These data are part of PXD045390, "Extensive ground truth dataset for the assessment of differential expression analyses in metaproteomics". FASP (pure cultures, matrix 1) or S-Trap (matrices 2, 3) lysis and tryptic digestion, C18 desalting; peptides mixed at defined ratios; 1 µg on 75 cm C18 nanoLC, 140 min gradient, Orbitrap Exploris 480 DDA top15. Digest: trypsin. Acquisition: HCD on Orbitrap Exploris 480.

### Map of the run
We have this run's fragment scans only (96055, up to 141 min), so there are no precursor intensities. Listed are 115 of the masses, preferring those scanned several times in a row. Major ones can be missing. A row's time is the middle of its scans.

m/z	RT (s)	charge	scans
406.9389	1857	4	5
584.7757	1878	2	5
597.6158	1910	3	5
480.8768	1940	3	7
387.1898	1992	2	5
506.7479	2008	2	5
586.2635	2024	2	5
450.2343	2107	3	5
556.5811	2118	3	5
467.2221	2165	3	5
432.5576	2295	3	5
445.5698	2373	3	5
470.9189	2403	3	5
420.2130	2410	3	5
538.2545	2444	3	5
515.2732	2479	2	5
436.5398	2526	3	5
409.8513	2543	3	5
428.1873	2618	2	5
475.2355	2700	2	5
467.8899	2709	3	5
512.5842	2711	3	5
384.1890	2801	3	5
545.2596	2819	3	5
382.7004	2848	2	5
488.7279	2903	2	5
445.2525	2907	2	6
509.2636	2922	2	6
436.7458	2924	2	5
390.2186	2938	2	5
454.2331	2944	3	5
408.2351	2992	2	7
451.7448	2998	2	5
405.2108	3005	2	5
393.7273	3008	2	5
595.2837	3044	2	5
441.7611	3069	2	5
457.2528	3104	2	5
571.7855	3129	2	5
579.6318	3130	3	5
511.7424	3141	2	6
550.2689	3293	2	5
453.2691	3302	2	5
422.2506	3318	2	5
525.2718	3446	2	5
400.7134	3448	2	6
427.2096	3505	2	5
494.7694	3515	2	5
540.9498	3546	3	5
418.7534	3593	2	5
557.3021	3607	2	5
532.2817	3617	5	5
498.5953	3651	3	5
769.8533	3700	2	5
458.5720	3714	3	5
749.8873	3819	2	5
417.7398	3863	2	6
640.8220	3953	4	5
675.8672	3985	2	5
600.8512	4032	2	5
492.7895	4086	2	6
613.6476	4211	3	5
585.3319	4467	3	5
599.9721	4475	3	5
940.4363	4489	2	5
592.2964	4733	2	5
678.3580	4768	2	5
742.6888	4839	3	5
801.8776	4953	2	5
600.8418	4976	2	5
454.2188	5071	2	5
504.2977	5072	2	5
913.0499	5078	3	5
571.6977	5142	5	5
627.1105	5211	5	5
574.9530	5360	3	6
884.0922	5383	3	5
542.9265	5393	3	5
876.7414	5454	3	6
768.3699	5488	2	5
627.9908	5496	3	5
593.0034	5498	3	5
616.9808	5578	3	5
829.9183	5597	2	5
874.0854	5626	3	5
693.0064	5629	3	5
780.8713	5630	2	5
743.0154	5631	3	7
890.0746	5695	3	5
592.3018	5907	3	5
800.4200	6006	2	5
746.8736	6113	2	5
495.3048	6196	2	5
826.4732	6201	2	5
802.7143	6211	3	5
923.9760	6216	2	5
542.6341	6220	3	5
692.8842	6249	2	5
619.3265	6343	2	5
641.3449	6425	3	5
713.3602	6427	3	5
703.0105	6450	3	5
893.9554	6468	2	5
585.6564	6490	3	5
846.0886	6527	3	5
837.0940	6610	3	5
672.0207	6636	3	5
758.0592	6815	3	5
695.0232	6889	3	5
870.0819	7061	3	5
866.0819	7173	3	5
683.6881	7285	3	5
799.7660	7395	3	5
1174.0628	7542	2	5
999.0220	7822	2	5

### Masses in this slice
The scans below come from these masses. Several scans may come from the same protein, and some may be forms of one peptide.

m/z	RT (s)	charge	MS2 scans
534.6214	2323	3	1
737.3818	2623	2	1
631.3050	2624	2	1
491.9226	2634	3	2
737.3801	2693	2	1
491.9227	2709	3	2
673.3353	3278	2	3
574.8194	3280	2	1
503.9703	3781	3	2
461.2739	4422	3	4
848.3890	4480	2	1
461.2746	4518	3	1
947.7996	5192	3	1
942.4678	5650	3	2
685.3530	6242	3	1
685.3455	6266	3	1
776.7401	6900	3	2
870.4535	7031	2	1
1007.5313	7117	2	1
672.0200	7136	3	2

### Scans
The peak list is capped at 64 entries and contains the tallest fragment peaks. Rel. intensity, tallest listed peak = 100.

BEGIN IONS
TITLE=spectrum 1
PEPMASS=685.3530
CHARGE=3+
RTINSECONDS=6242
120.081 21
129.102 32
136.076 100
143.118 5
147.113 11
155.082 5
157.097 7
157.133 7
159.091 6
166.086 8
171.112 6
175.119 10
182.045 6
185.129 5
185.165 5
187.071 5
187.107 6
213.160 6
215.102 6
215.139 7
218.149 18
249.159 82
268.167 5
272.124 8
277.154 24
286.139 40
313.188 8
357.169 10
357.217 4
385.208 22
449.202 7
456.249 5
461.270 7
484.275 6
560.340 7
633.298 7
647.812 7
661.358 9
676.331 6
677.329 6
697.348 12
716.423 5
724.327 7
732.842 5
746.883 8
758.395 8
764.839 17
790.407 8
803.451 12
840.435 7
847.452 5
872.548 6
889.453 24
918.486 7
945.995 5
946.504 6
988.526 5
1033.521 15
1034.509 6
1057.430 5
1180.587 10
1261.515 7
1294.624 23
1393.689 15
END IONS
Ion assignments: 147.113 [y1 +K], 218.149 [y2 +A], 461.270 [y4 +KD], 560.340 [y5 +V], 716.423 [y7 +GV], 803.451 [y8 +S], 918.486 [y9 +D], 1033.521 [y10 +D], 1180.587 [y11 +F], 1294.624 [y12 +N], 647.812 [y12++], 1393.689 [y13 +V], 697.348 [y13++], 746.883 [y14++ +V], 889.453 [y17++ +GDL], 945.995 [y18++ +L], 277.154 [b2 +YL], 449.202 [b4 +GD], 661.358 [b6 +LV], 129.102 [y1-H2O], 249.159 [a2], 143.118 [internal LG-CO], 157.097 [internal GV], 171.112 [internal LG], 185.165 [internal LV-CO], 187.071 [internal DA], 213.160 [internal LV], 286.139 [internal LGD], 313.188 [internal VVN], 385.208 [internal GDLV], 120.081 [immonium F], 136.076 [immonium Y], 946.504 [y18++ isotope]
Sequence: YLGDLVVNFDDSGVVKDAK
ID confidence: almost certain, 99%
From: 5'-nucleotidase (RL4075, Q1MBW9, Rhizobium johnstonii)

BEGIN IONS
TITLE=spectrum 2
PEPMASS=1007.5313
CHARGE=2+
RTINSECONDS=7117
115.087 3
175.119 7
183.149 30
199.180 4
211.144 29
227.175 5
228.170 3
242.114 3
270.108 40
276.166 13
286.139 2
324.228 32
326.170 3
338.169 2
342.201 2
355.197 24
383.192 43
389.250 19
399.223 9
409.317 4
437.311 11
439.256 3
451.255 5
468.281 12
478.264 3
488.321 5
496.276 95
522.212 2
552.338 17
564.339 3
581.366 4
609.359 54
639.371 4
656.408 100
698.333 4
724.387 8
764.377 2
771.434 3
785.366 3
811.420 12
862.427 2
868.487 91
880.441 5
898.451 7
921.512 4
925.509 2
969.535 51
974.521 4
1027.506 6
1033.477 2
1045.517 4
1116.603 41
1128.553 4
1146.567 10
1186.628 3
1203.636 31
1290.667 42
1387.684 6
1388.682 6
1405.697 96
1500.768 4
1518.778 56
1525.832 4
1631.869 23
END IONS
Ion assignments: 175.119 [y1 +R], 276.166 [y2 +T], 389.250 [y3 +I], 488.321 [y4 +V], 656.408 [y6 +PA], 771.434 [y7 +D], 868.487 [y8 +P], 969.535 [y9 +T], 1116.603 [y10 +F], 1203.636 [y11 +S], 1290.667 [y12 +S], 1405.697 [y13 +D], 1518.778 [y14 +I], 1631.869 [y15 +L], 270.108 [b3 +GDP], 383.192 [b4 +I], 496.276 [b5 +L], 609.359 [b6 +I], 724.387 [b7 +D], 811.420 [b8 +S], 898.451 [b9 +S], 1045.517 [b10 +F], 1146.567 [b11 +T], 1387.684 [y13-H2O], 1500.768 [y14-H2O], 478.264 [b5-H2O], 880.441 [b9-H2O], 1027.506 [b10-H2O], 1128.553 [b11-H2O], 242.114 [a3], 355.197 [a4], 468.281 [a5], 581.366 [a6], 183.149 [internal PI-CO], 199.180 [internal IL-CO], 211.144 [internal PI], 227.175 [internal IL], 324.228 [internal PIL], 326.170 [internal DPI], 342.201 [internal LID], 437.311 [internal PILI], 439.256 [internal DPIL], 552.338 [internal PILID], 639.371 [internal PILIDS], 1388.682 [y13-H2O isotope]
Sequence: GDPILIDSSFTPDPAVITR
ID confidence: almost certain, 99%
From: 5'-nucleotidase (RL4075, Q1MBW9, Rhizobium johnstonii)

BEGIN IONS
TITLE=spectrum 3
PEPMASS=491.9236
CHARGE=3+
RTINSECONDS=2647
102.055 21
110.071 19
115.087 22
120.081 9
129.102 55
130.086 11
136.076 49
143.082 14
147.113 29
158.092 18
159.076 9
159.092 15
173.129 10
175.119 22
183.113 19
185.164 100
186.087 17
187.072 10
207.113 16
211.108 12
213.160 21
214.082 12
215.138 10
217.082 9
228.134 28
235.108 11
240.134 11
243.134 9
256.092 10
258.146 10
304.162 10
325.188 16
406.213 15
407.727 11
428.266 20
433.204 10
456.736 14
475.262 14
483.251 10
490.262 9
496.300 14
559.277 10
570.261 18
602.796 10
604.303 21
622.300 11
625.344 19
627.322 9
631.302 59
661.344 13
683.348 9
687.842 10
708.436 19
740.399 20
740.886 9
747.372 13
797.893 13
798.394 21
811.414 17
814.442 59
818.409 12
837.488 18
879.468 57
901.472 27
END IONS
Ion assignments: 147.113 [y1 +K], 475.262 [y4 +GDR], 604.303 [y5 +E], 814.442 [y7 +PI], 407.727 [y7++], 901.472 [y8 +S], 559.277 [y10++ +SE], 602.796 [y11++ +S], 631.302 [y12++ +G], 687.842 [y13++ +I], 213.160 [b2 +VI], 129.102 [y1-H2O], 130.086 [y1-NH3], 622.300 [y12-H2O++], 185.164 [a2], 240.134 [internal IGS-H2O], 258.146 [internal IGS], 102.055 [immonium E]
Sequence: VIGSSESPIEGDRK
ID confidence: almost certain, 99%
From: 5'-nucleotidase (RL4075, Q1MBW9, Rhizobium johnstonii)
Looks chimeric with: LNAADSAANEKPVIHEER (4+), giving 175.119 [y1], 228.134 [b2], 304.162 [y2], 433.204 [y3], 570.261 [y4], 683.348 [y5], 879.468 [y7]

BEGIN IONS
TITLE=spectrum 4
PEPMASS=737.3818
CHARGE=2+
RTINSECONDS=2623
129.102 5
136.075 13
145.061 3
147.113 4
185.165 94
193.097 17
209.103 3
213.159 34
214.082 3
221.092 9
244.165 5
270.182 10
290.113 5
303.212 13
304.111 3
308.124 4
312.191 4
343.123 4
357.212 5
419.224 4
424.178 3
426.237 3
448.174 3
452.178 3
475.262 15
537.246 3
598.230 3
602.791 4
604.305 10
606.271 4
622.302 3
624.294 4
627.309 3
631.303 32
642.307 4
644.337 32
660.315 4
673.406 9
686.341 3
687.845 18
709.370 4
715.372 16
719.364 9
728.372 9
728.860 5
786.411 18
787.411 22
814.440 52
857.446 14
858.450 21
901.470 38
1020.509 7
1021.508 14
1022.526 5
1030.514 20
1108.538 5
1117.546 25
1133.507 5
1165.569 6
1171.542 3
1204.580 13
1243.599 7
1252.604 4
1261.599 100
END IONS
Same neutral mass as scan 3, in a different charge state and at about the same time. Shared peaks include that scan's y1, y4, y5, y7, y8, y11++, y12++ and y13++.
Ion assignments: 147.113 [y1 +K], 303.212 [y2 +R], 475.262 [y4 +GD], 604.305 [y5 +E], 814.440 [y7 +PI], 901.470 [y8 +S], 1030.514 [y9 +E], 1117.546 [y10 +S], 1204.580 [y11 +S], 602.791 [y11++], 1261.599 [y12 +G], 631.303 [y12++], 687.845 [y13++ +I], 213.159 [b2 +VI], 270.182 [b3 +G], 357.212 [b4 +S], 660.315 [b7 +SES], 1171.542 [b12], 129.102 [y1-H2O], 1243.599 [y12-H2O], 622.302 [y12-H2O++], 426.237 [b5-H2O], 642.307 [b7-H2O], 185.165 [a2], 728.372 [precursor-H2O++], 728.860 [precursor-NH3++], 145.061 [internal GS], 304.111 [internal SSE]
Sequence: VIGSSESPIEGDRK
ID confidence: almost certain, 99%
From: 5'-nucleotidase (RL4075, Q1MBW9, Rhizobium johnstonii)
Looks chimeric with: GYSGSYAAAPQGTNK (2+), giving 221.092 [b2], 308.124 [b3], 419.224 [y4], 452.178 [b5], 644.337 [y6], 715.372 [y7], 786.411 [y8], 857.446 [y9], 1020.509 [y10]

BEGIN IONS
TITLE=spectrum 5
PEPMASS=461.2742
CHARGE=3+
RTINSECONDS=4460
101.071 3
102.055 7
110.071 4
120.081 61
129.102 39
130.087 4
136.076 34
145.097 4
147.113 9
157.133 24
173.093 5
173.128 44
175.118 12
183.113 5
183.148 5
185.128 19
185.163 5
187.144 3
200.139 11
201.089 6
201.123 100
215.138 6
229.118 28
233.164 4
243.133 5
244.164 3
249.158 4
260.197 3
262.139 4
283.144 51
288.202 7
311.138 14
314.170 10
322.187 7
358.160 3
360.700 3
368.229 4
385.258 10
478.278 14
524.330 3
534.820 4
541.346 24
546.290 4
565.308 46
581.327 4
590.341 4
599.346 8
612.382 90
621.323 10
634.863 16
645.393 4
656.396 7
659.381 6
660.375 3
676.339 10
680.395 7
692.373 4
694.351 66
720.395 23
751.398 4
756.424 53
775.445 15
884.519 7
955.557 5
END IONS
Ion assignments: 175.118 [y1 +R], 288.202 [y2 +L], 546.290 [y4 +EE], 756.424 [y6 +PI], 884.519 [y7 +K], 955.557 [y8 +A], 478.278 [y8++], 534.820 [y9++ +L], 599.346 [y10++ +E], 634.863 [y11++ +A], 185.128 [b2 +IA], 314.170 [b3 +E], 590.341 [y10-H2O++], 157.133 [a2], 102.055 [immonium E]
Sequence: IAELAKPIEELR
ID confidence: almost certain, 99%
From: 5'-nucleotidase (RL4075, Q1MBW9, Rhizobium johnstonii)

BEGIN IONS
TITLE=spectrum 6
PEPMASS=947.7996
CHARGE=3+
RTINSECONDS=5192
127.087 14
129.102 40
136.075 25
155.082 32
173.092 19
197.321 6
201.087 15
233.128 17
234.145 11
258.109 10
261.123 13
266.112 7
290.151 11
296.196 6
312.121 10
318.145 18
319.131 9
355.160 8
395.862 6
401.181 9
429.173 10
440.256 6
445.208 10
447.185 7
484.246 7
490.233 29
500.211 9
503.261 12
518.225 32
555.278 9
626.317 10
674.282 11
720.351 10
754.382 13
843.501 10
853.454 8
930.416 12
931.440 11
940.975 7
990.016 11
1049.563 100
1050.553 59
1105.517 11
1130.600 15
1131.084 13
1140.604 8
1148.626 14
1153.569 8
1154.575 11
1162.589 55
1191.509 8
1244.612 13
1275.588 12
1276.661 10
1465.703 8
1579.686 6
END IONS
Ion assignments: 234.145 [y2 +SK], 484.246 [y4 +SY], 555.278 [y5 +A], 626.317 [y6 +A], 754.382 [y7 +Q], 853.454 [y8 +V], 1049.563 [y10 +PV], 1148.626 [y11 +V], 990.016 [y19++], 1162.589 [y22++ +PTM[Oxidation]], 201.087 [b2 +AE], 258.109 [b3 +G], 355.160 [b4 +P], 518.225 [b5 +Y], 1191.509 [b11], 129.102 [y1-H2O], 1153.569 [y22-H2O++], 500.211 [b5-H2O], 173.092 [a2], 490.233 [a5], 127.087 [internal GP-CO], 155.082 [internal GP], 233.128 [internal PY-CO], 261.123 [internal PY], 296.196 [internal VPV], 318.145 [internal GPY], 447.185 [internal EGPY], 503.261 [internal PGGYK], 674.282 [internal PTM[Oxidation]VDN], 136.075 [immonium Y]
Sequence: AEGPYPTM[Oxidation]VDNPGGYKVPVVQAASYSK
ID confidence: almost certain, 99%
From: 5'-nucleotidase (RL4075, Q1MBW9, Rhizobium johnstonii)

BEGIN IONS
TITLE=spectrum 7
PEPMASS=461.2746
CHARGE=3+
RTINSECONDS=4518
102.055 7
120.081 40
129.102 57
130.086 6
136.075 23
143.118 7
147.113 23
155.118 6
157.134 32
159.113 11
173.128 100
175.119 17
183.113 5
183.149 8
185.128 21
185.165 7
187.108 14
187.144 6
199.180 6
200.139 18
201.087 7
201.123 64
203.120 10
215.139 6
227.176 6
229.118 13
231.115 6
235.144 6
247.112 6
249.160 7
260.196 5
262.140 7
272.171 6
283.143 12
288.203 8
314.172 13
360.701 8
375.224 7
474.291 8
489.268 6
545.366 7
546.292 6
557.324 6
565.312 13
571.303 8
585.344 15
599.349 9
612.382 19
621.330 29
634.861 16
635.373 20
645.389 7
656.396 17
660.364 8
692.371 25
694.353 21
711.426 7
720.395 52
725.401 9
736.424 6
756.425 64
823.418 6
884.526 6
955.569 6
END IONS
The same precursor as scan 5. Shared peaks include scan 5's y1, y2, y4, y6, y7, y8, y10++ and y11++.
Ion assignments: 175.119 [y1 +R], 288.203 [y2 +L], 546.292 [y4 +EE], 756.425 [y6 +PI], 884.526 [y7 +K], 955.569 [y8 +A], 599.349 [y10++ +EL], 634.861 [y11++ +A], 185.128 [b2 +IA], 314.172 [b3 +E], 157.134 [a2], 102.055 [immonium E]
Sequence: IAELAKPIEELR
ID confidence: almost certain, 99%
From: 5'-nucleotidase (RL4075, Q1MBW9, Rhizobium johnstonii)
Looks chimeric with: SLVM[Oxidation]VLDK (2+), giving 147.113 [y1], 201.123 [b2], 262.140 [y2], 375.224 [y3], 474.291 [y4], 621.330 [y5], 720.395 [y6]

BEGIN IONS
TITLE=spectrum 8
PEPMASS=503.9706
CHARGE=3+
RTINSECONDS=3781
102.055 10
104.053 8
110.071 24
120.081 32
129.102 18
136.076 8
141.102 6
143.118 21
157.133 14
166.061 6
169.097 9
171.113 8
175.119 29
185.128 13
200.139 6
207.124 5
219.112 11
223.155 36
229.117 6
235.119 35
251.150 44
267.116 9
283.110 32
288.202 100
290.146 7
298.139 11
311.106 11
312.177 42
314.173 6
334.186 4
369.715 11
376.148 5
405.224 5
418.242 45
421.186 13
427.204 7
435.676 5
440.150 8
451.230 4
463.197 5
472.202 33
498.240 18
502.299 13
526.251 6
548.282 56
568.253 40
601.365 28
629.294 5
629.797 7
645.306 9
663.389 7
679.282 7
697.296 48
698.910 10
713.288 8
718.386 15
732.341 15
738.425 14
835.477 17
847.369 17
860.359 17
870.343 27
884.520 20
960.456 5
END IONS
Against scan 7, this peptide measures about 128.09 Da heavier. The peaks in common include that scan's b2 and b3. Shifted by that mass, divided by the ion's charge: scan 7's y6 to 884.520 (y7 here), y10++ to 663.389 (y11++ here), y11++ to 698.910 (y12++ here).
Ion assignments: 884.520 [y7], 663.389 [y11++], 698.910 [y12++ +A], 185.128 [b2 +IA], 314.173 [b3 +E], 129.102 [y1-H2O], 200.139 [y3-NH3++], 157.133 [a2], 102.055 [immonium E]
Sequence: IAELAKPIEELRK
ID confidence: highly likely, 90%
From: 5'-nucleotidase (RL4075, Q1MBW9, Rhizobium johnstonii)
Looks chimeric with: HLPAEIDSFADHR (3+), giving 175.119 [y1], 251.150 [b2], 312.177 [y2], 427.204 [y3], 498.240 [y4], 548.282 [b5], 645.306 [y5], 732.341 [y6], 847.369 [y7], 960.456 [y8]

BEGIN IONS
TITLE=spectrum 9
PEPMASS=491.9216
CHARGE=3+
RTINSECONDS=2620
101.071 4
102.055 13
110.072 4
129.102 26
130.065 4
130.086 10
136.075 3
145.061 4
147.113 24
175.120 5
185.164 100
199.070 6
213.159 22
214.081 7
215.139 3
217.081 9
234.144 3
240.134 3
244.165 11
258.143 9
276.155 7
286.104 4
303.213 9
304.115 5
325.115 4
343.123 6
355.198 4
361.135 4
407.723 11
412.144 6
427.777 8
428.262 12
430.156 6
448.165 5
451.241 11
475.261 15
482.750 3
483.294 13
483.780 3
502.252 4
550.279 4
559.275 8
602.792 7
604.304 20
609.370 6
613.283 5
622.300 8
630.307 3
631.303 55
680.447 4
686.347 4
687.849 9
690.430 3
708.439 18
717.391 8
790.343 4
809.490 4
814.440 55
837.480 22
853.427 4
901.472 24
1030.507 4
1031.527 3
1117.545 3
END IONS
The same precursor as scan 3 and at about the same time. Recurring here: scan 3's y5, y7, y7++, y8, y10++, y11++, y12++ and y13++.
Ion assignments: 147.113 [y1 +K], 303.213 [y2 +R], 475.261 [y4 +GD], 604.304 [y5 +E], 717.391 [y6 +I], 814.440 [y7 +P], 407.723 [y7++], 901.472 [y8 +S], 451.241 [y8++], 1030.507 [y9 +E], 1117.545 [y10 +S], 559.275 [y10++], 602.792 [y11++ +S], 631.303 [y12++ +G], 687.849 [y13++ +I], 213.159 [b2 +VI], 129.102 [y1-H2O], 130.086 [y1-NH3], 622.300 [y12-H2O++], 185.164 [a2], 145.061 [internal GS], 199.070 [internal SE-H2O], 217.081 [internal SE], 240.134 [internal IGS-H2O], 258.143 [internal IGS], 286.104 [internal SSE-H2O], 304.115 [internal SSE], 361.135 [internal GSSE], 102.055 [immonium E]
Sequence: VIGSSESPIEGDRK
ID confidence: almost certain, 99%
From: 5'-nucleotidase (RL4075, Q1MBW9, Rhizobium johnstonii)

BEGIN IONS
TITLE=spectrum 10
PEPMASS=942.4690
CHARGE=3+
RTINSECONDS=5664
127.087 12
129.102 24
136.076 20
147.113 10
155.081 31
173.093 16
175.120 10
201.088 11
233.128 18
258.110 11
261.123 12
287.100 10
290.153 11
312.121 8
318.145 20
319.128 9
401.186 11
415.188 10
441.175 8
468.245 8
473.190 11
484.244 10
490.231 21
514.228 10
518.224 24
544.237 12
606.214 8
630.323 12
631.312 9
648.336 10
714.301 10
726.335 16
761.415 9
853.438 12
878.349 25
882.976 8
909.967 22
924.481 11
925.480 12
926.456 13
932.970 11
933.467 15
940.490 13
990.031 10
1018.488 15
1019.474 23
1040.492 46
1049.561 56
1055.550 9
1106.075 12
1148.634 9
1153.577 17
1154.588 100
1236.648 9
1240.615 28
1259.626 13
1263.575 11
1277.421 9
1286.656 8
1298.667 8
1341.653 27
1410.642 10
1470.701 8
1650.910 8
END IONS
Compared with scan 6, this peptide measures about 15.99 Da lighter. Shared peaks include scan 6's b2, b3, b5, y4, y8, y10, y11 and y19++. Shifted by that mass, divided by the ion's charge: scan 6's y22++ to 1154.588.
Ion assignments: 147.113 [y1 +K], 484.244 [y4 +SYS], 853.438 [y8], 1049.561 [y10 +PV], 1148.634 [y11 +V], 1650.910 [y16], 882.976 [y17++ +N], 940.490 [y18++ +D], 990.031 [y19++ +V], 1055.550 [y20++ +M], 1106.075 [y21++ +T], 1154.588 [y22++ +P], 201.088 [b2 +AE], 258.110 [b3 +G], 518.224 [b5 +PY], 129.102 [y1-H2O], 468.245 [y9-NH3++], 173.093 [a2], 490.231 [a5], 318.145 [internal GPY], 136.076 [immonium Y]
Sequence: AEGPYPTMVDNPGGYKVPVVQAASYSK
ID confidence: almost certain, 99%
From: 5'-nucleotidase (RL4075, Q1MBW9, Rhizobium johnstonii)

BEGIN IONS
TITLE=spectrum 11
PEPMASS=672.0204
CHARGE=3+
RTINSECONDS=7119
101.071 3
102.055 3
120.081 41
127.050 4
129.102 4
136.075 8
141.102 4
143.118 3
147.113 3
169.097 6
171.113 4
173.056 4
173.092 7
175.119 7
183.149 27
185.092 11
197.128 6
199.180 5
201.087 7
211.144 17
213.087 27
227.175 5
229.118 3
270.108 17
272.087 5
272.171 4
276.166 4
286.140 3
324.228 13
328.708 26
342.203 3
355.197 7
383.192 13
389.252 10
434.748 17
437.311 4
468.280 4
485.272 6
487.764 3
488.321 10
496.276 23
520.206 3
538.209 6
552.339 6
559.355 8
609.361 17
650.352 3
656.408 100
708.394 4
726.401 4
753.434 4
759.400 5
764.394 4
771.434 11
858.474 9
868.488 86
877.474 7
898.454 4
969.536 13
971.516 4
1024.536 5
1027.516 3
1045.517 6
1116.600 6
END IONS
Same neutral mass as scan 2, at another charge and at about the same time. Shared peaks include scan 2's y2, y3, y4, y6, y7, y8, y9 and y10.
Ion assignments: 175.119 [y1 +R], 276.166 [y2 +T], 389.252 [y3 +I], 488.321 [y4 +V], 559.355 [y5 +A], 656.408 [y6 +P], 328.708 [y6++], 771.434 [y7 +D], 868.488 [y8 +P], 434.748 [y8++], 969.536 [y9 +T], 485.272 [y9++], 1116.600 [y10 +F], 173.056 [b2 +GD], 270.108 [b3 +P], 383.192 [b4 +I], 496.276 [b5 +L], 609.361 [b6 +I], 898.454 [b9 +DSS], 1045.517 [b10 +F], 1027.516 [b10-H2O], 355.197 [a4], 468.280 [a5], 141.102 [internal PA-CO], 143.118 [internal AV-CO], 169.097 [internal PA], 171.113 [internal AV], 183.149 [internal PI-CO], 185.092 [internal DP-CO], 199.180 [internal IL-CO], 211.144 [internal PI], 213.087 [internal DP], 227.175 [internal IL], 229.118 [internal ID], 324.228 [internal PIL], 342.203 [internal LID], 437.311 [internal PILI], 552.339 [internal PILID], 120.081 [immonium F]
Sequence: GDPILIDSSFTPDPAVITR
ID confidence: highly likely, 90%
Also possible: GDPILVDSTFTPDPAVITR - less likely, 10%
More than one peptide fits the precursor and some of the fragments.
From: 5'-nucleotidase (RL4075, Q1MBW9, Rhizobium johnstonii)

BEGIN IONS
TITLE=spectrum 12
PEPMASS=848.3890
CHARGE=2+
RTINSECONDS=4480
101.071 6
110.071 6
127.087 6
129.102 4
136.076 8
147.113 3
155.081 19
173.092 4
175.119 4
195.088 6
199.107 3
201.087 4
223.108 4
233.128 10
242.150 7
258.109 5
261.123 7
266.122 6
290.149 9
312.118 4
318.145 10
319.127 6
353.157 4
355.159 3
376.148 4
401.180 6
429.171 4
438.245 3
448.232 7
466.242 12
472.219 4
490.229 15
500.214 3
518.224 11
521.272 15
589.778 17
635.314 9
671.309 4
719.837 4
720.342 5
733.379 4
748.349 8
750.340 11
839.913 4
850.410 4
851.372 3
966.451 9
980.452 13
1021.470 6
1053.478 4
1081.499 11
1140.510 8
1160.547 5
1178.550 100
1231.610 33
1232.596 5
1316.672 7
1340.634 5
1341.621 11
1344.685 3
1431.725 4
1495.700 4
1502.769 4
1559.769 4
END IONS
Against scan 10, this peptide measures about 1129.62 Da lighter. Recurring here: that scan's b2, b3, b5 and y1. Shifted by that mass, divided by the ion's charge: that scan's y22++ to 589.778 (y11++ here).
Ion assignments: 147.113 [y1 +K], 521.272 [y5], 635.314 [y6 +N], 750.340 [y7 +D], 980.452 [y9 +MV], 1081.499 [y10 +T], 1178.550 [y11 +P], 589.778 [y11++], 1341.621 [y12 +Y], 671.309 [y12++], 719.837 [y13++ +P], 1495.700 [y14 +G], 748.349 [y14++], 201.087 [b2 +AE], 258.109 [b3 +G], 355.159 [b4 +P], 518.224 [b5 +Y], 129.102 [y1-H2O], 1160.547 [y11-H2O], 500.214 [b5-H2O], 173.092 [a2], 490.229 [a5], 127.087 [internal GP-CO], 155.081 [internal GP], 199.107 [internal PT], 233.128 [internal PY-CO], 261.123 [internal PY], 318.145 [internal GPY], 136.076 [immonium Y], 720.342 [y13++ isotope]
Sequence: AEGPYPTMVDNPGGYK
ID confidence: almost certain, 99%
From: 5'-nucleotidase (RL4075, Q1MBW9, Rhizobium johnstonii)

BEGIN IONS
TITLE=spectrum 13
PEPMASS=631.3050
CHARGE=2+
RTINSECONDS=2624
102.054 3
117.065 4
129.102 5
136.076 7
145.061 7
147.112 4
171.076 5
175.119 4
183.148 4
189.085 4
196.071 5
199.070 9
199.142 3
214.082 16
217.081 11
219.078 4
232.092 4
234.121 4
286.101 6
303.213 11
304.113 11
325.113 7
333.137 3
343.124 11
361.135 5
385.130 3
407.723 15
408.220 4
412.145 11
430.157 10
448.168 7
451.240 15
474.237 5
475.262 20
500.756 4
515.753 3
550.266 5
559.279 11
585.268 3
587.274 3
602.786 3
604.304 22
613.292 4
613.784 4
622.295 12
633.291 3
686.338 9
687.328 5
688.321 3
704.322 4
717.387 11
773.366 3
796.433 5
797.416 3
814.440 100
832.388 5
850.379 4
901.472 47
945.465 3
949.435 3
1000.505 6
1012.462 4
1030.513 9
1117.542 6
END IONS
Relative to scan 9, the neutral mass is about 212.15 Da lighter. Recurring here: scan 9's y7, y7++, y8, y8++, y9, y10, y10++ and y11++.
Ion assignments: 147.112 [y1 +K], 303.213 [y2 +R], 475.262 [y4 +GD], 604.304 [y5 +E], 717.387 [y6 +I], 814.440 [y7 +P], 407.723 [y7++], 901.472 [y8 +S], 451.240 [y8++], 1030.513 [y9 +E], 1117.542 [y10 +S], 559.279 [y10++], 602.786 [y11++ +S], 145.061 [b2 +GS], 232.092 [b3 +S], 361.135 [b4 +E], 448.168 [b5 +S], 129.102 [y1-H2O], 587.274 [y5-NH3], 796.433 [y7-H2O], 797.416 [y7-NH3], 550.266 [y10-H2O++], 214.082 [b3-H2O], 343.124 [b4-H2O], 430.157 [b5-H2O], 117.065 [a2], 333.137 [a4], 622.295 [precursor-H2O++], 189.085 [internal SE-CO], 199.070 [internal SE-H2O], 217.081 [internal SE], 286.101 [internal SSE-H2O], 304.113 [internal SSE], 102.054 [immonium E]
Sequence: GSSESPIEGDRK
ID confidence: almost certain, 99%
From: 5'-nucleotidase (RL4075, Q1MBW9, Rhizobium johnstonii)

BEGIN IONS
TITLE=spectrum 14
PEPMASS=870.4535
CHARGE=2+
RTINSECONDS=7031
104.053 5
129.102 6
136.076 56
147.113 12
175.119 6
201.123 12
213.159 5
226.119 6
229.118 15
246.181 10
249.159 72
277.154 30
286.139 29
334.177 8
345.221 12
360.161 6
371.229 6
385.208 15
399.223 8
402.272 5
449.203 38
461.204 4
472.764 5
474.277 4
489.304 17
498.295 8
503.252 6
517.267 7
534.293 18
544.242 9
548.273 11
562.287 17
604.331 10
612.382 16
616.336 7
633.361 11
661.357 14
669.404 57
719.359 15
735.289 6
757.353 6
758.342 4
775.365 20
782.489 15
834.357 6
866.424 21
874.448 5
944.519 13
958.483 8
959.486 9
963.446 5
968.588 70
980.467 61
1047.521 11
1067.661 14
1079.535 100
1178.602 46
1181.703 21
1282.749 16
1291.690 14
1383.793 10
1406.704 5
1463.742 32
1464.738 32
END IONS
Relative to scan 1, the neutral mass is about 314.14 Da lighter. Shared peaks include scan 1's b2, b4, b6 and y1. Shifted by that mass: scan 1's y7 to 402.272 (y4 here), y8 to 489.304 (y5 here), y9 to 604.331 (y6 here), y10 to 719.359 (y7 here), y11 to 866.424 (y8 here).
Ion assignments: 147.113 [y1 +K], 246.181 [y2 +V], 402.272 [y4 +GV], 489.304 [y5 +S], 604.331 [y6 +D], 719.359 [y7 +D], 866.424 [y8 +F], 980.467 [y9 +N], 1079.535 [y10 +V], 1178.602 [y11 +V], 1291.690 [y12 +L], 1406.704 [y13 +D], 1463.742 [y14 +G], 277.154 [b2 +YL], 334.177 [b3 +G], 449.203 [b4 +D], 562.287 [b5 +L], 661.357 [b6 +V], 129.102 [y1-H2O], 963.446 [y9-NH3], 249.159 [a2], 534.293 [a5], 633.361 [a6], 201.123 [internal DL-CO], 213.159 [internal LV], 229.118 [internal DL], 286.139 [internal LGD], 385.208 [internal GDLV], 399.223 [internal LGDL], 136.076 [immonium Y], 1464.738 [y14 isotope]
Sequence: YLGDLVVNFDDSGVVK
ID confidence: highly likely, 90%
From: 5'-nucleotidase (RL4075, Q1MBW9, Rhizobium johnstonii)

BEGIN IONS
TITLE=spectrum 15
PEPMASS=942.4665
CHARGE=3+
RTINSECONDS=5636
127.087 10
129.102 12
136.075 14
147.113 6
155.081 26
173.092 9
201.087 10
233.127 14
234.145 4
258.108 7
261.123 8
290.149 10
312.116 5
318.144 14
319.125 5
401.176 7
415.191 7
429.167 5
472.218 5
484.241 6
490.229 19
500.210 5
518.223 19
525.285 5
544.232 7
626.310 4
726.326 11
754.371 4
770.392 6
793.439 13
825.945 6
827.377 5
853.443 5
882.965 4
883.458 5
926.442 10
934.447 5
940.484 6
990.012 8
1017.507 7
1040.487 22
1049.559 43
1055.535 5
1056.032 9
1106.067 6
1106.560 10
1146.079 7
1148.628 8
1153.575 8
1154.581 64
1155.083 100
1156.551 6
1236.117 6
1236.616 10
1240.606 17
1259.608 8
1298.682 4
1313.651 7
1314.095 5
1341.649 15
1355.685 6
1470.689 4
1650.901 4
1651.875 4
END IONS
Same precursor as scan 10 and at about the same time. Recurring here: that scan's y10, y11, y17++, y18++, y19++, y20++, y21++ and y22++.
Ion assignments: 147.113 [y1 +K], 234.145 [y2 +S], 484.241 [y4 +SY], 626.310 [y6 +AA], 754.371 [y7 +Q], 853.443 [y8 +V], 1049.559 [y10 +PV], 525.285 [y10++], 1148.628 [y11 +V], 825.945 [y16++], 882.965 [y17++ +N], 940.484 [y18++ +D], 990.012 [y19++ +V], 1055.535 [y20++ +M], 1106.067 [y21++ +T], 1154.581 [y22++ +P], 1236.117 [y23++ +Y], 201.087 [b2 +AE], 258.108 [b3 +G], 518.223 [b5 +PY], 129.102 [y1-H2O], 1146.079 [y22-NH3++], 500.210 [b5-H2O], 173.092 [a2], 490.229 [a5], 318.144 [internal GPY], 136.075 [immonium Y], 1056.032 [y20++ isotope], 1106.560 [y21++ isotope], 1155.083 [y22++ isotope], 1236.616 [y23++ isotope]
Sequence: AEGPYPTMVDNPGGYKVPVVQAASYSK
ID confidence: almost certain, 99%
From: 5'-nucleotidase (RL4075, Q1MBW9, Rhizobium johnstonii)

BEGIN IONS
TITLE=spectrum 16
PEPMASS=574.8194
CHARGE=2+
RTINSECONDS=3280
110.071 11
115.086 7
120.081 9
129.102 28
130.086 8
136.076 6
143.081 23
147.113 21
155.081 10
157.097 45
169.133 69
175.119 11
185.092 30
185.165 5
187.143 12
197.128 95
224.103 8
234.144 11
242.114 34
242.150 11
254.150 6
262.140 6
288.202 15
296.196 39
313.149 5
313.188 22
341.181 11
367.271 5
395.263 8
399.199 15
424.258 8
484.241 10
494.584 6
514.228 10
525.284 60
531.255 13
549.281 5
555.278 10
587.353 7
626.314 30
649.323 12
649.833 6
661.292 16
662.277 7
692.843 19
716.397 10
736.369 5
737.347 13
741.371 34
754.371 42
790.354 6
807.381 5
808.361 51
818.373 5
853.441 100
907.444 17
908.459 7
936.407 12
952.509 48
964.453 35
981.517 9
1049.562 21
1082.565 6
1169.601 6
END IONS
Relative to scan 15, this peptide measures about 1676.75 Da lighter. The peaks in common include that scan's y1, y2, y4, y6, y7, y8, y10 and y10++.
Ion assignments: 147.113 [y1 +K], 234.144 [y2 +S], 484.241 [y4 +SY], 555.278 [y5 +A], 626.314 [y6 +A], 754.371 [y7 +Q], 853.441 [y8 +V], 952.509 [y9 +V], 1049.562 [y10 +P], 525.284 [y10++], 197.128 [b2 +VP], 296.196 [b3 +V], 395.263 [b4 +V], 129.102 [y1-H2O], 130.086 [y1-NH3], 736.369 [y7-H2O], 737.347 [y7-NH3], 169.133 [a2], 367.271 [a4], 115.086 [internal AA-CO], 143.081 [internal AA], 424.258 [internal PVVQ], 136.076 [immonium Y]
Sequence: VPVVQAASYSK
ID confidence: almost certain, 99%
From: 5'-nucleotidase (RL4075, Q1MBW9, Rhizobium johnstonii)
Looks chimeric with: SPGVFFDHDK (2+), giving 185.092 [b2], 242.114 [b3], 262.140 [y2], 341.181 [b4], 399.199 [y3], 514.228 [y4], 661.292 [y5], 808.361 [y6], 964.453 [y8]

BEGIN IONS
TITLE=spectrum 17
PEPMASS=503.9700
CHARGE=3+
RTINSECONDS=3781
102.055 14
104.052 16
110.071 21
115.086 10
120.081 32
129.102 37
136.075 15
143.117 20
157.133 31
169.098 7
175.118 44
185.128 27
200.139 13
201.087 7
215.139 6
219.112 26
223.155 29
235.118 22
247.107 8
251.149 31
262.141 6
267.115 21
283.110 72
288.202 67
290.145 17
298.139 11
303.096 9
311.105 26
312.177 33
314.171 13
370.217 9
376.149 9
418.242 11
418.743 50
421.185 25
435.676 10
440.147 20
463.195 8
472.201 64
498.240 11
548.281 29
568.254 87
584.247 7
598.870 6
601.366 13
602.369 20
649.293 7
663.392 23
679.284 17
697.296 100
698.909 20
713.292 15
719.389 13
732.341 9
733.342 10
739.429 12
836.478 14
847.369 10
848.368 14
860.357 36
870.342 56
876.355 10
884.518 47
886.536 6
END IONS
Same precursor as scan 8 and at about the same time. Shared peaks include scan 8's b2, b3, y7, y11++ and y12++.
Ion assignments: 884.518 [y7], 598.870 [y10++ +LAK], 663.392 [y11++ +E], 698.909 [y12++ +A], 185.128 [b2 +IA], 314.171 [b3 +E], 129.102 [y1-H2O], 200.139 [y3-NH3++], 157.133 [a2], 102.055 [immonium E]
Sequence: IAELAKPIEELRK
ID confidence: highly likely, 90%
From: 5'-nucleotidase (RL4075, Q1MBW9, Rhizobium johnstonii)
Looks chimeric with: M[Oxidation]YEFMDR (2+), giving 175.118 [y1], 290.145 [y2], 311.105 [b2], 421.185 [y3], 440.147 [b3], 568.254 [y4], 697.296 [y5], 860.357 [y6]

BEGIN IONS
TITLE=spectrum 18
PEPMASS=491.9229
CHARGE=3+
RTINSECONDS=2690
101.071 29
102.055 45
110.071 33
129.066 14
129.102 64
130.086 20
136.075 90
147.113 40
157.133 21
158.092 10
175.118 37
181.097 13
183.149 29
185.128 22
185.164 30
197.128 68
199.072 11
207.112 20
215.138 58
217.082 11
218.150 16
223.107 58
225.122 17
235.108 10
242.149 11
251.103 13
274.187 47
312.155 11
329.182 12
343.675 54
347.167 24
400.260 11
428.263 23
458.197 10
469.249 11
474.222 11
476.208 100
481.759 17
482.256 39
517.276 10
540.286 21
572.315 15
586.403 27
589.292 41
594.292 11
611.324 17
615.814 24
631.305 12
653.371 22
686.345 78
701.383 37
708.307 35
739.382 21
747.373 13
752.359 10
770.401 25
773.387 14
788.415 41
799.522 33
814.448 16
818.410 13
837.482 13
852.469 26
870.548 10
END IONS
Ion assignments: 175.118 [y1 +R], 347.167 [y3 +GD], 476.208 [y4 +E], 589.292 [y5 +I], 686.345 [y6 +P], 343.675 [y6++], 773.387 [y7 +S], 701.383 [b7], 788.415 [b8 +S], 158.092 [y1-NH3], 458.197 [y4-H2O], 770.401 [b8-H2O], 102.055 [immonium E]
Sequence: KVIGSSESPIEGDR
ID confidence: highly likely, 90%
From: 5'-nucleotidase (RL4075, Q1MBW9, Rhizobium johnstonii)

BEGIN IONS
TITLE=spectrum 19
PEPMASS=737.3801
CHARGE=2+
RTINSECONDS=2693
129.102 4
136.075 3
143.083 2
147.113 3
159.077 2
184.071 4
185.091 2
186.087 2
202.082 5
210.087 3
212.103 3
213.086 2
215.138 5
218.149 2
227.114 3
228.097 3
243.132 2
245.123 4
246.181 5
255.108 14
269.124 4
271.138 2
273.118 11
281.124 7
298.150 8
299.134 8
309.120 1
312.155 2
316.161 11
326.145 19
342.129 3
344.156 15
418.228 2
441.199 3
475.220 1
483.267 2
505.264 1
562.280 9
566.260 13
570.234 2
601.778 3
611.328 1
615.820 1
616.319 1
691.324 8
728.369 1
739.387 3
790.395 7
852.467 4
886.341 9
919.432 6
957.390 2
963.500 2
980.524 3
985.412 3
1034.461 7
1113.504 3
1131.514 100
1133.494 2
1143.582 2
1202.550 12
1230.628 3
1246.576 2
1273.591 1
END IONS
Ion assignments: 147.113 [y1 +K], 218.149 [y2 +A], 483.267 [y4 +HQ], 611.328 [y5 +Q], 739.387 [y6 +Q], 852.467 [y7 +L], 980.524 [y8 +Q], 1143.582 [y9 +Y], 1230.628 [y10 +S], 615.820 [y10++], 243.132 [b2 +EL], 129.102 [y1-H2O], 418.228 [y7-NH3++], 963.500 [y8-NH3], 312.155 [b3-H2O], 475.220 [b4-H2O], 215.138 [a2], 728.369 [precursor-NH3++], 136.075 [immonium Y], 616.319 [y10++ isotope]
Sequence: ELSYQLQQHQAK selected as M+1
ID confidence: highly likely, 90%
From: Replication protein A (repAp12, Q1M5A2, Rhizobium johnstonii)
Looks chimeric with: GGSAAPDEVEGSGDVK (2+), giving 202.082 [b3], 246.181 [y2], 273.118 [b4], 344.156 [b5], 505.264 [y5], 562.280 [y6], 691.324 [y7], 790.395 [y8], 919.432 [y9], 1034.461 [y10], 1131.514 [y11], 1202.550 [y12], 1273.591 [y13]

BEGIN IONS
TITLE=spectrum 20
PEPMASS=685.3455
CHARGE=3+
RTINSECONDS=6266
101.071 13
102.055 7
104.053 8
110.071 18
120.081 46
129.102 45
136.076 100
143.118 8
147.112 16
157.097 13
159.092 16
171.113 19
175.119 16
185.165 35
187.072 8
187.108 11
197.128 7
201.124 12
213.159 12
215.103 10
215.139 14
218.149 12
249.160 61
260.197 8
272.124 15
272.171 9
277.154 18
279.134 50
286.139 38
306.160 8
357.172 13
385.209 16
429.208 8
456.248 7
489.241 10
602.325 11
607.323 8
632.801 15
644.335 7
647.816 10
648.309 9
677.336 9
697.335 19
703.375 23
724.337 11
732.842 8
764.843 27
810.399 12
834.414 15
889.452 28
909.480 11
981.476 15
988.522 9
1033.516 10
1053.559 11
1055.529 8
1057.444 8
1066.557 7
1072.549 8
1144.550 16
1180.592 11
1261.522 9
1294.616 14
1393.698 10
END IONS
The same precursor as scan 1 and at about the same time. Recurring here: that scan's y1, y2, y10, y11, y12, y12++, y13 and y17++.
Ion assignments: 147.112 [y1 +K], 218.149 [y2 +A], 1033.516 [y10], 1180.592 [y11 +F], 1294.616 [y12 +N], 647.816 [y12++], 1393.698 [y13 +V], 889.452 [y17++], 277.154 [b2 +YL], 129.102 [y1-H2O], 201.124 [y2-NH3], 249.160 [a2], 286.139 [internal LGD], 385.209 [internal GDLV], 120.081 [immonium F], 136.076 [immonium Y]
Sequence: YLGDLVVNFDDSGVVKDAK
ID confidence: highly likely, 90%
From: 5'-nucleotidase (RL4075, Q1MBW9, Rhizobium johnstonii)
Looks chimeric with: KDGQPGNLVYFMTIENAR (3+), giving 175.119 [y1], 429.208 [b4], 489.241 [y4], 602.325 [y5], 703.375 [y6], 834.414 [y7], 909.480 [b9], 981.476 [y8], 1144.550 [y9]

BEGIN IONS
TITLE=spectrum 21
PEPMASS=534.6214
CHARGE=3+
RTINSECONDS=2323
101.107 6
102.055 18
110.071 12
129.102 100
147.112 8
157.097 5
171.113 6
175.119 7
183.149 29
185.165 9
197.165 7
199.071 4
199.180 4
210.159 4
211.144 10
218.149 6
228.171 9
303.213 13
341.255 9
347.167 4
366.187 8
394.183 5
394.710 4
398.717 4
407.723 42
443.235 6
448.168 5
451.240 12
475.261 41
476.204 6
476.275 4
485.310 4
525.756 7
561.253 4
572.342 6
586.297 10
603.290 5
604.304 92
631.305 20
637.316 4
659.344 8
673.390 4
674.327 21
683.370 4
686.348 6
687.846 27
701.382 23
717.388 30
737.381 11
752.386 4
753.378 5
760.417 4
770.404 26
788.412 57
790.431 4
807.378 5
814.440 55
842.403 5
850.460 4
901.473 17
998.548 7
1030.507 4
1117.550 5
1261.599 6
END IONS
Compared with scan 4, the neutral mass is about 128.09 Da heavier. The peaks in common include scan 4's y5, y7, y8, y9, y10, y12, y12++ and y13++. Shifted by that mass: scan 4's b2 to 341.255 (b3 here), b4 to 485.310 (b5 here), b7 to 788.412 (b8 here).
Ion assignments: 147.112 [y1 +K], 303.213 [y2 +R], 475.261 [y4 +GD], 604.304 [y5 +E], 717.388 [y6 +I], 814.440 [y7 +P], 407.723 [y7++], 901.473 [y8 +S], 451.240 [y8++], 1030.507 [y9 +E], 1117.550 [y10 +S], 1261.599 [y12 +GS], 631.305 [y12++], 687.846 [y13++ +I], 737.381 [y14++ +V], 228.171 [b2 +KV], 341.255 [b3 +I], 485.310 [b5 +GS], 572.342 [b6 +S], 701.382 [b7 +E], 788.412 [b8 +S], 394.710 [b8++], 443.235 [b9++ +P], 998.548 [b10 +I], 129.102 [y1-H2O], 586.297 [y5-H2O], 398.717 [y7-H2O++], 210.159 [b2-H2O], 211.144 [b2-NH3], 683.370 [b7-H2O], 770.404 [b8-H2O], 101.107 [a1], 673.390 [a7], 760.417 [a8], 171.113 [internal IG], 102.055 [immonium E]
Sequence: KVIGSSESPIEGDRK
ID confidence: almost certain, 99%
From: 5'-nucleotidase (RL4075, Q1MBW9, Rhizobium johnstonii)

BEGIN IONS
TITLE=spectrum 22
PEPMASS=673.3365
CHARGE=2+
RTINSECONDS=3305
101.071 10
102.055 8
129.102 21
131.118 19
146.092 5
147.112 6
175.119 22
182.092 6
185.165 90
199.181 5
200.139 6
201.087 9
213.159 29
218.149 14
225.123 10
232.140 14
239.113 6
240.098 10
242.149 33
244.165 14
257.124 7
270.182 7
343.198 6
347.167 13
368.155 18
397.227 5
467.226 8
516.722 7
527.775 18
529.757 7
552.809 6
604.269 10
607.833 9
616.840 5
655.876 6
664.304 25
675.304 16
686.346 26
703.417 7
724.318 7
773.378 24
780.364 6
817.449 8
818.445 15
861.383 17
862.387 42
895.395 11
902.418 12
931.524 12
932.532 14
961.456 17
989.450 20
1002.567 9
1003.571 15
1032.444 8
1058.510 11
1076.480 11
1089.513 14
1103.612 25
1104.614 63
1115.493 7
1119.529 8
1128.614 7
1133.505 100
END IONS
Compared with scan 9, the neutral mass is about 128.08 Da lighter. The peaks in common include scan 9's b2. Moved by the same mass: scan 9's y4 to 347.167 (y3 here), y7 to 686.346 (y6 here), y8 to 773.378 (y7 here), y9 to 902.418 (y8 here), y10 to 989.450 (y9 here).
Ion assignments: 175.119 [y1 +R], 347.167 [y3 +GD], 686.346 [y6 +PIE], 773.378 [y7 +S], 902.418 [y8 +E], 989.450 [y9 +S], 1076.480 [y10 +S], 1133.505 [y11 +G], 213.159 [b2 +VI], 270.182 [b3 +G], 1115.493 [y11-H2O], 185.165 [a2], 102.055 [immonium E]
Sequence: VIGSSESPIEGDR
ID confidence: almost certain, 99%
From: 5'-nucleotidase (RL4075, Q1MBW9, Rhizobium johnstonii)

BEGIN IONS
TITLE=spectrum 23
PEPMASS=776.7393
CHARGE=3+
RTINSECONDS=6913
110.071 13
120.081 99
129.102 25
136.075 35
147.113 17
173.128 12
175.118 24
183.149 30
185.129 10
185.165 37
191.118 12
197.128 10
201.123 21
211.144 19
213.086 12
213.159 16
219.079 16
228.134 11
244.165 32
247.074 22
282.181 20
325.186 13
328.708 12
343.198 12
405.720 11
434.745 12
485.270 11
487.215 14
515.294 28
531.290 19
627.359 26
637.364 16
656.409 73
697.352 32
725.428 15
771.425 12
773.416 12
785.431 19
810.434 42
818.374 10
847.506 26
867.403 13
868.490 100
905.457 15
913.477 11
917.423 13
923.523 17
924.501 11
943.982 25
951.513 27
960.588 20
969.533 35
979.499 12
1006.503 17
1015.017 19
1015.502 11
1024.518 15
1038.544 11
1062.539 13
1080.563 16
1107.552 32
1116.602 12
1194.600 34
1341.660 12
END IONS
Compared with scan 2, the neutral mass is about 314.15 Da heavier. Shared peaks include scan 2's y1, y6, y7, y8, y9 and y10. Moved by the same mass: that scan's b4 to 697.352 (b7 here), b5 to 810.434 (b8 here), b6 to 923.523 (b9 here), b7 to 1038.544 (b10 here).
Ion assignments: 175.118 [y1 +R], 656.409 [y6], 328.708 [y6++], 771.425 [y7 +D], 868.490 [y8 +P], 434.745 [y8++], 969.533 [y9 +T], 485.270 [y9++], 1116.602 [y10 +F], 487.215 [b5], 697.352 [b7 +PI], 810.434 [b8 +L], 405.720 [b8++], 923.523 [b9 +I], 1038.544 [b10 +D], 951.513 [y9-H2O], 1107.552 [b11-H2O], 1194.600 [b12-H2O], 1341.660 [b13-H2O], 183.149 [internal PI-CO], 185.165 [internal VI-CO], 211.144 [internal PI], 213.086 [internal DP], 213.159 [internal VI], 120.081 [immonium F]
Sequence: DAKGDPILIDSSFTPDPAVITR
ID confidence: highly likely, 95%
From: 5'-nucleotidase (RL4075, Q1MBW9, Rhizobium johnstonii)

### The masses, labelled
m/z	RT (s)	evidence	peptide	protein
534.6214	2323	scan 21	KVIGSSESPIEGDRK	5'-nucleotidase (Q1MBW9)
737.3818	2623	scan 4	VIGSSESPIEGDRK	5'-nucleotidase (Q1MBW9)
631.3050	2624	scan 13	GSSESPIEGDRK	5'-nucleotidase (Q1MBW9)
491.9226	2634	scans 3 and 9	VIGSSESPIEGDRK	5'-nucleotidase (Q1MBW9)
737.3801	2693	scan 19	ELSYQLQQHQAK selected as M+1	repAp12
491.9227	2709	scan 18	KVIGSSESPIEGDR	5'-nucleotidase (Q1MBW9)
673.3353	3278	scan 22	VIGSSESPIEGDR	5'-nucleotidase (Q1MBW9)
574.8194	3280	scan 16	VPVVQAASYSK	5'-nucleotidase (Q1MBW9)
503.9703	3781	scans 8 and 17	IAELAKPIEELRK	5'-nucleotidase (Q1MBW9)
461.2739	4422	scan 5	IAELAKPIEELR	5'-nucleotidase (Q1MBW9)
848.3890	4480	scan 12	AEGPYPTMVDNPGGYK	5'-nucleotidase (Q1MBW9)
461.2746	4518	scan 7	IAELAKPIEELR	5'-nucleotidase (Q1MBW9)
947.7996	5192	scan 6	AEGPYPTM[Oxidation]VDNPGGYKVPVVQAASYSK	5'-nucleotidase (Q1MBW9)
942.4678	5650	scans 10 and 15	AEGPYPTMVDNPGGYKVPVVQAASYSK	5'-nucleotidase (Q1MBW9)
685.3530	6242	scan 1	YLGDLVVNFDDSGVVKDAK	5'-nucleotidase (Q1MBW9)
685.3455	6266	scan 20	YLGDLVVNFDDSGVVKDAK	5'-nucleotidase (Q1MBW9)
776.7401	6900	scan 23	DAKGDPILIDSSFTPDPAVITR	5'-nucleotidase (Q1MBW9)
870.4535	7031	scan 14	YLGDLVVNFDDSGVVK	5'-nucleotidase (Q1MBW9)
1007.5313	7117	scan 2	GDPILIDSSFTPDPAVITR	5'-nucleotidase (Q1MBW9)
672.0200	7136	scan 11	GDPILIDSSFTPDPAVITR	5'-nucleotidase (Q1MBW9)

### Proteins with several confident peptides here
- Scans 1, 2, 3, 4, 5, 6, 7, 8, 9, 10, 11, 12, 13, 14, 15, 16, 17, 18, 20, 21, 22 and 23: 14 peptides of 5'-nucleotidase (RL4075, Q1MBW9, Rhizobium johnstonii). These scans cover residues 257-349 of its 653 residues.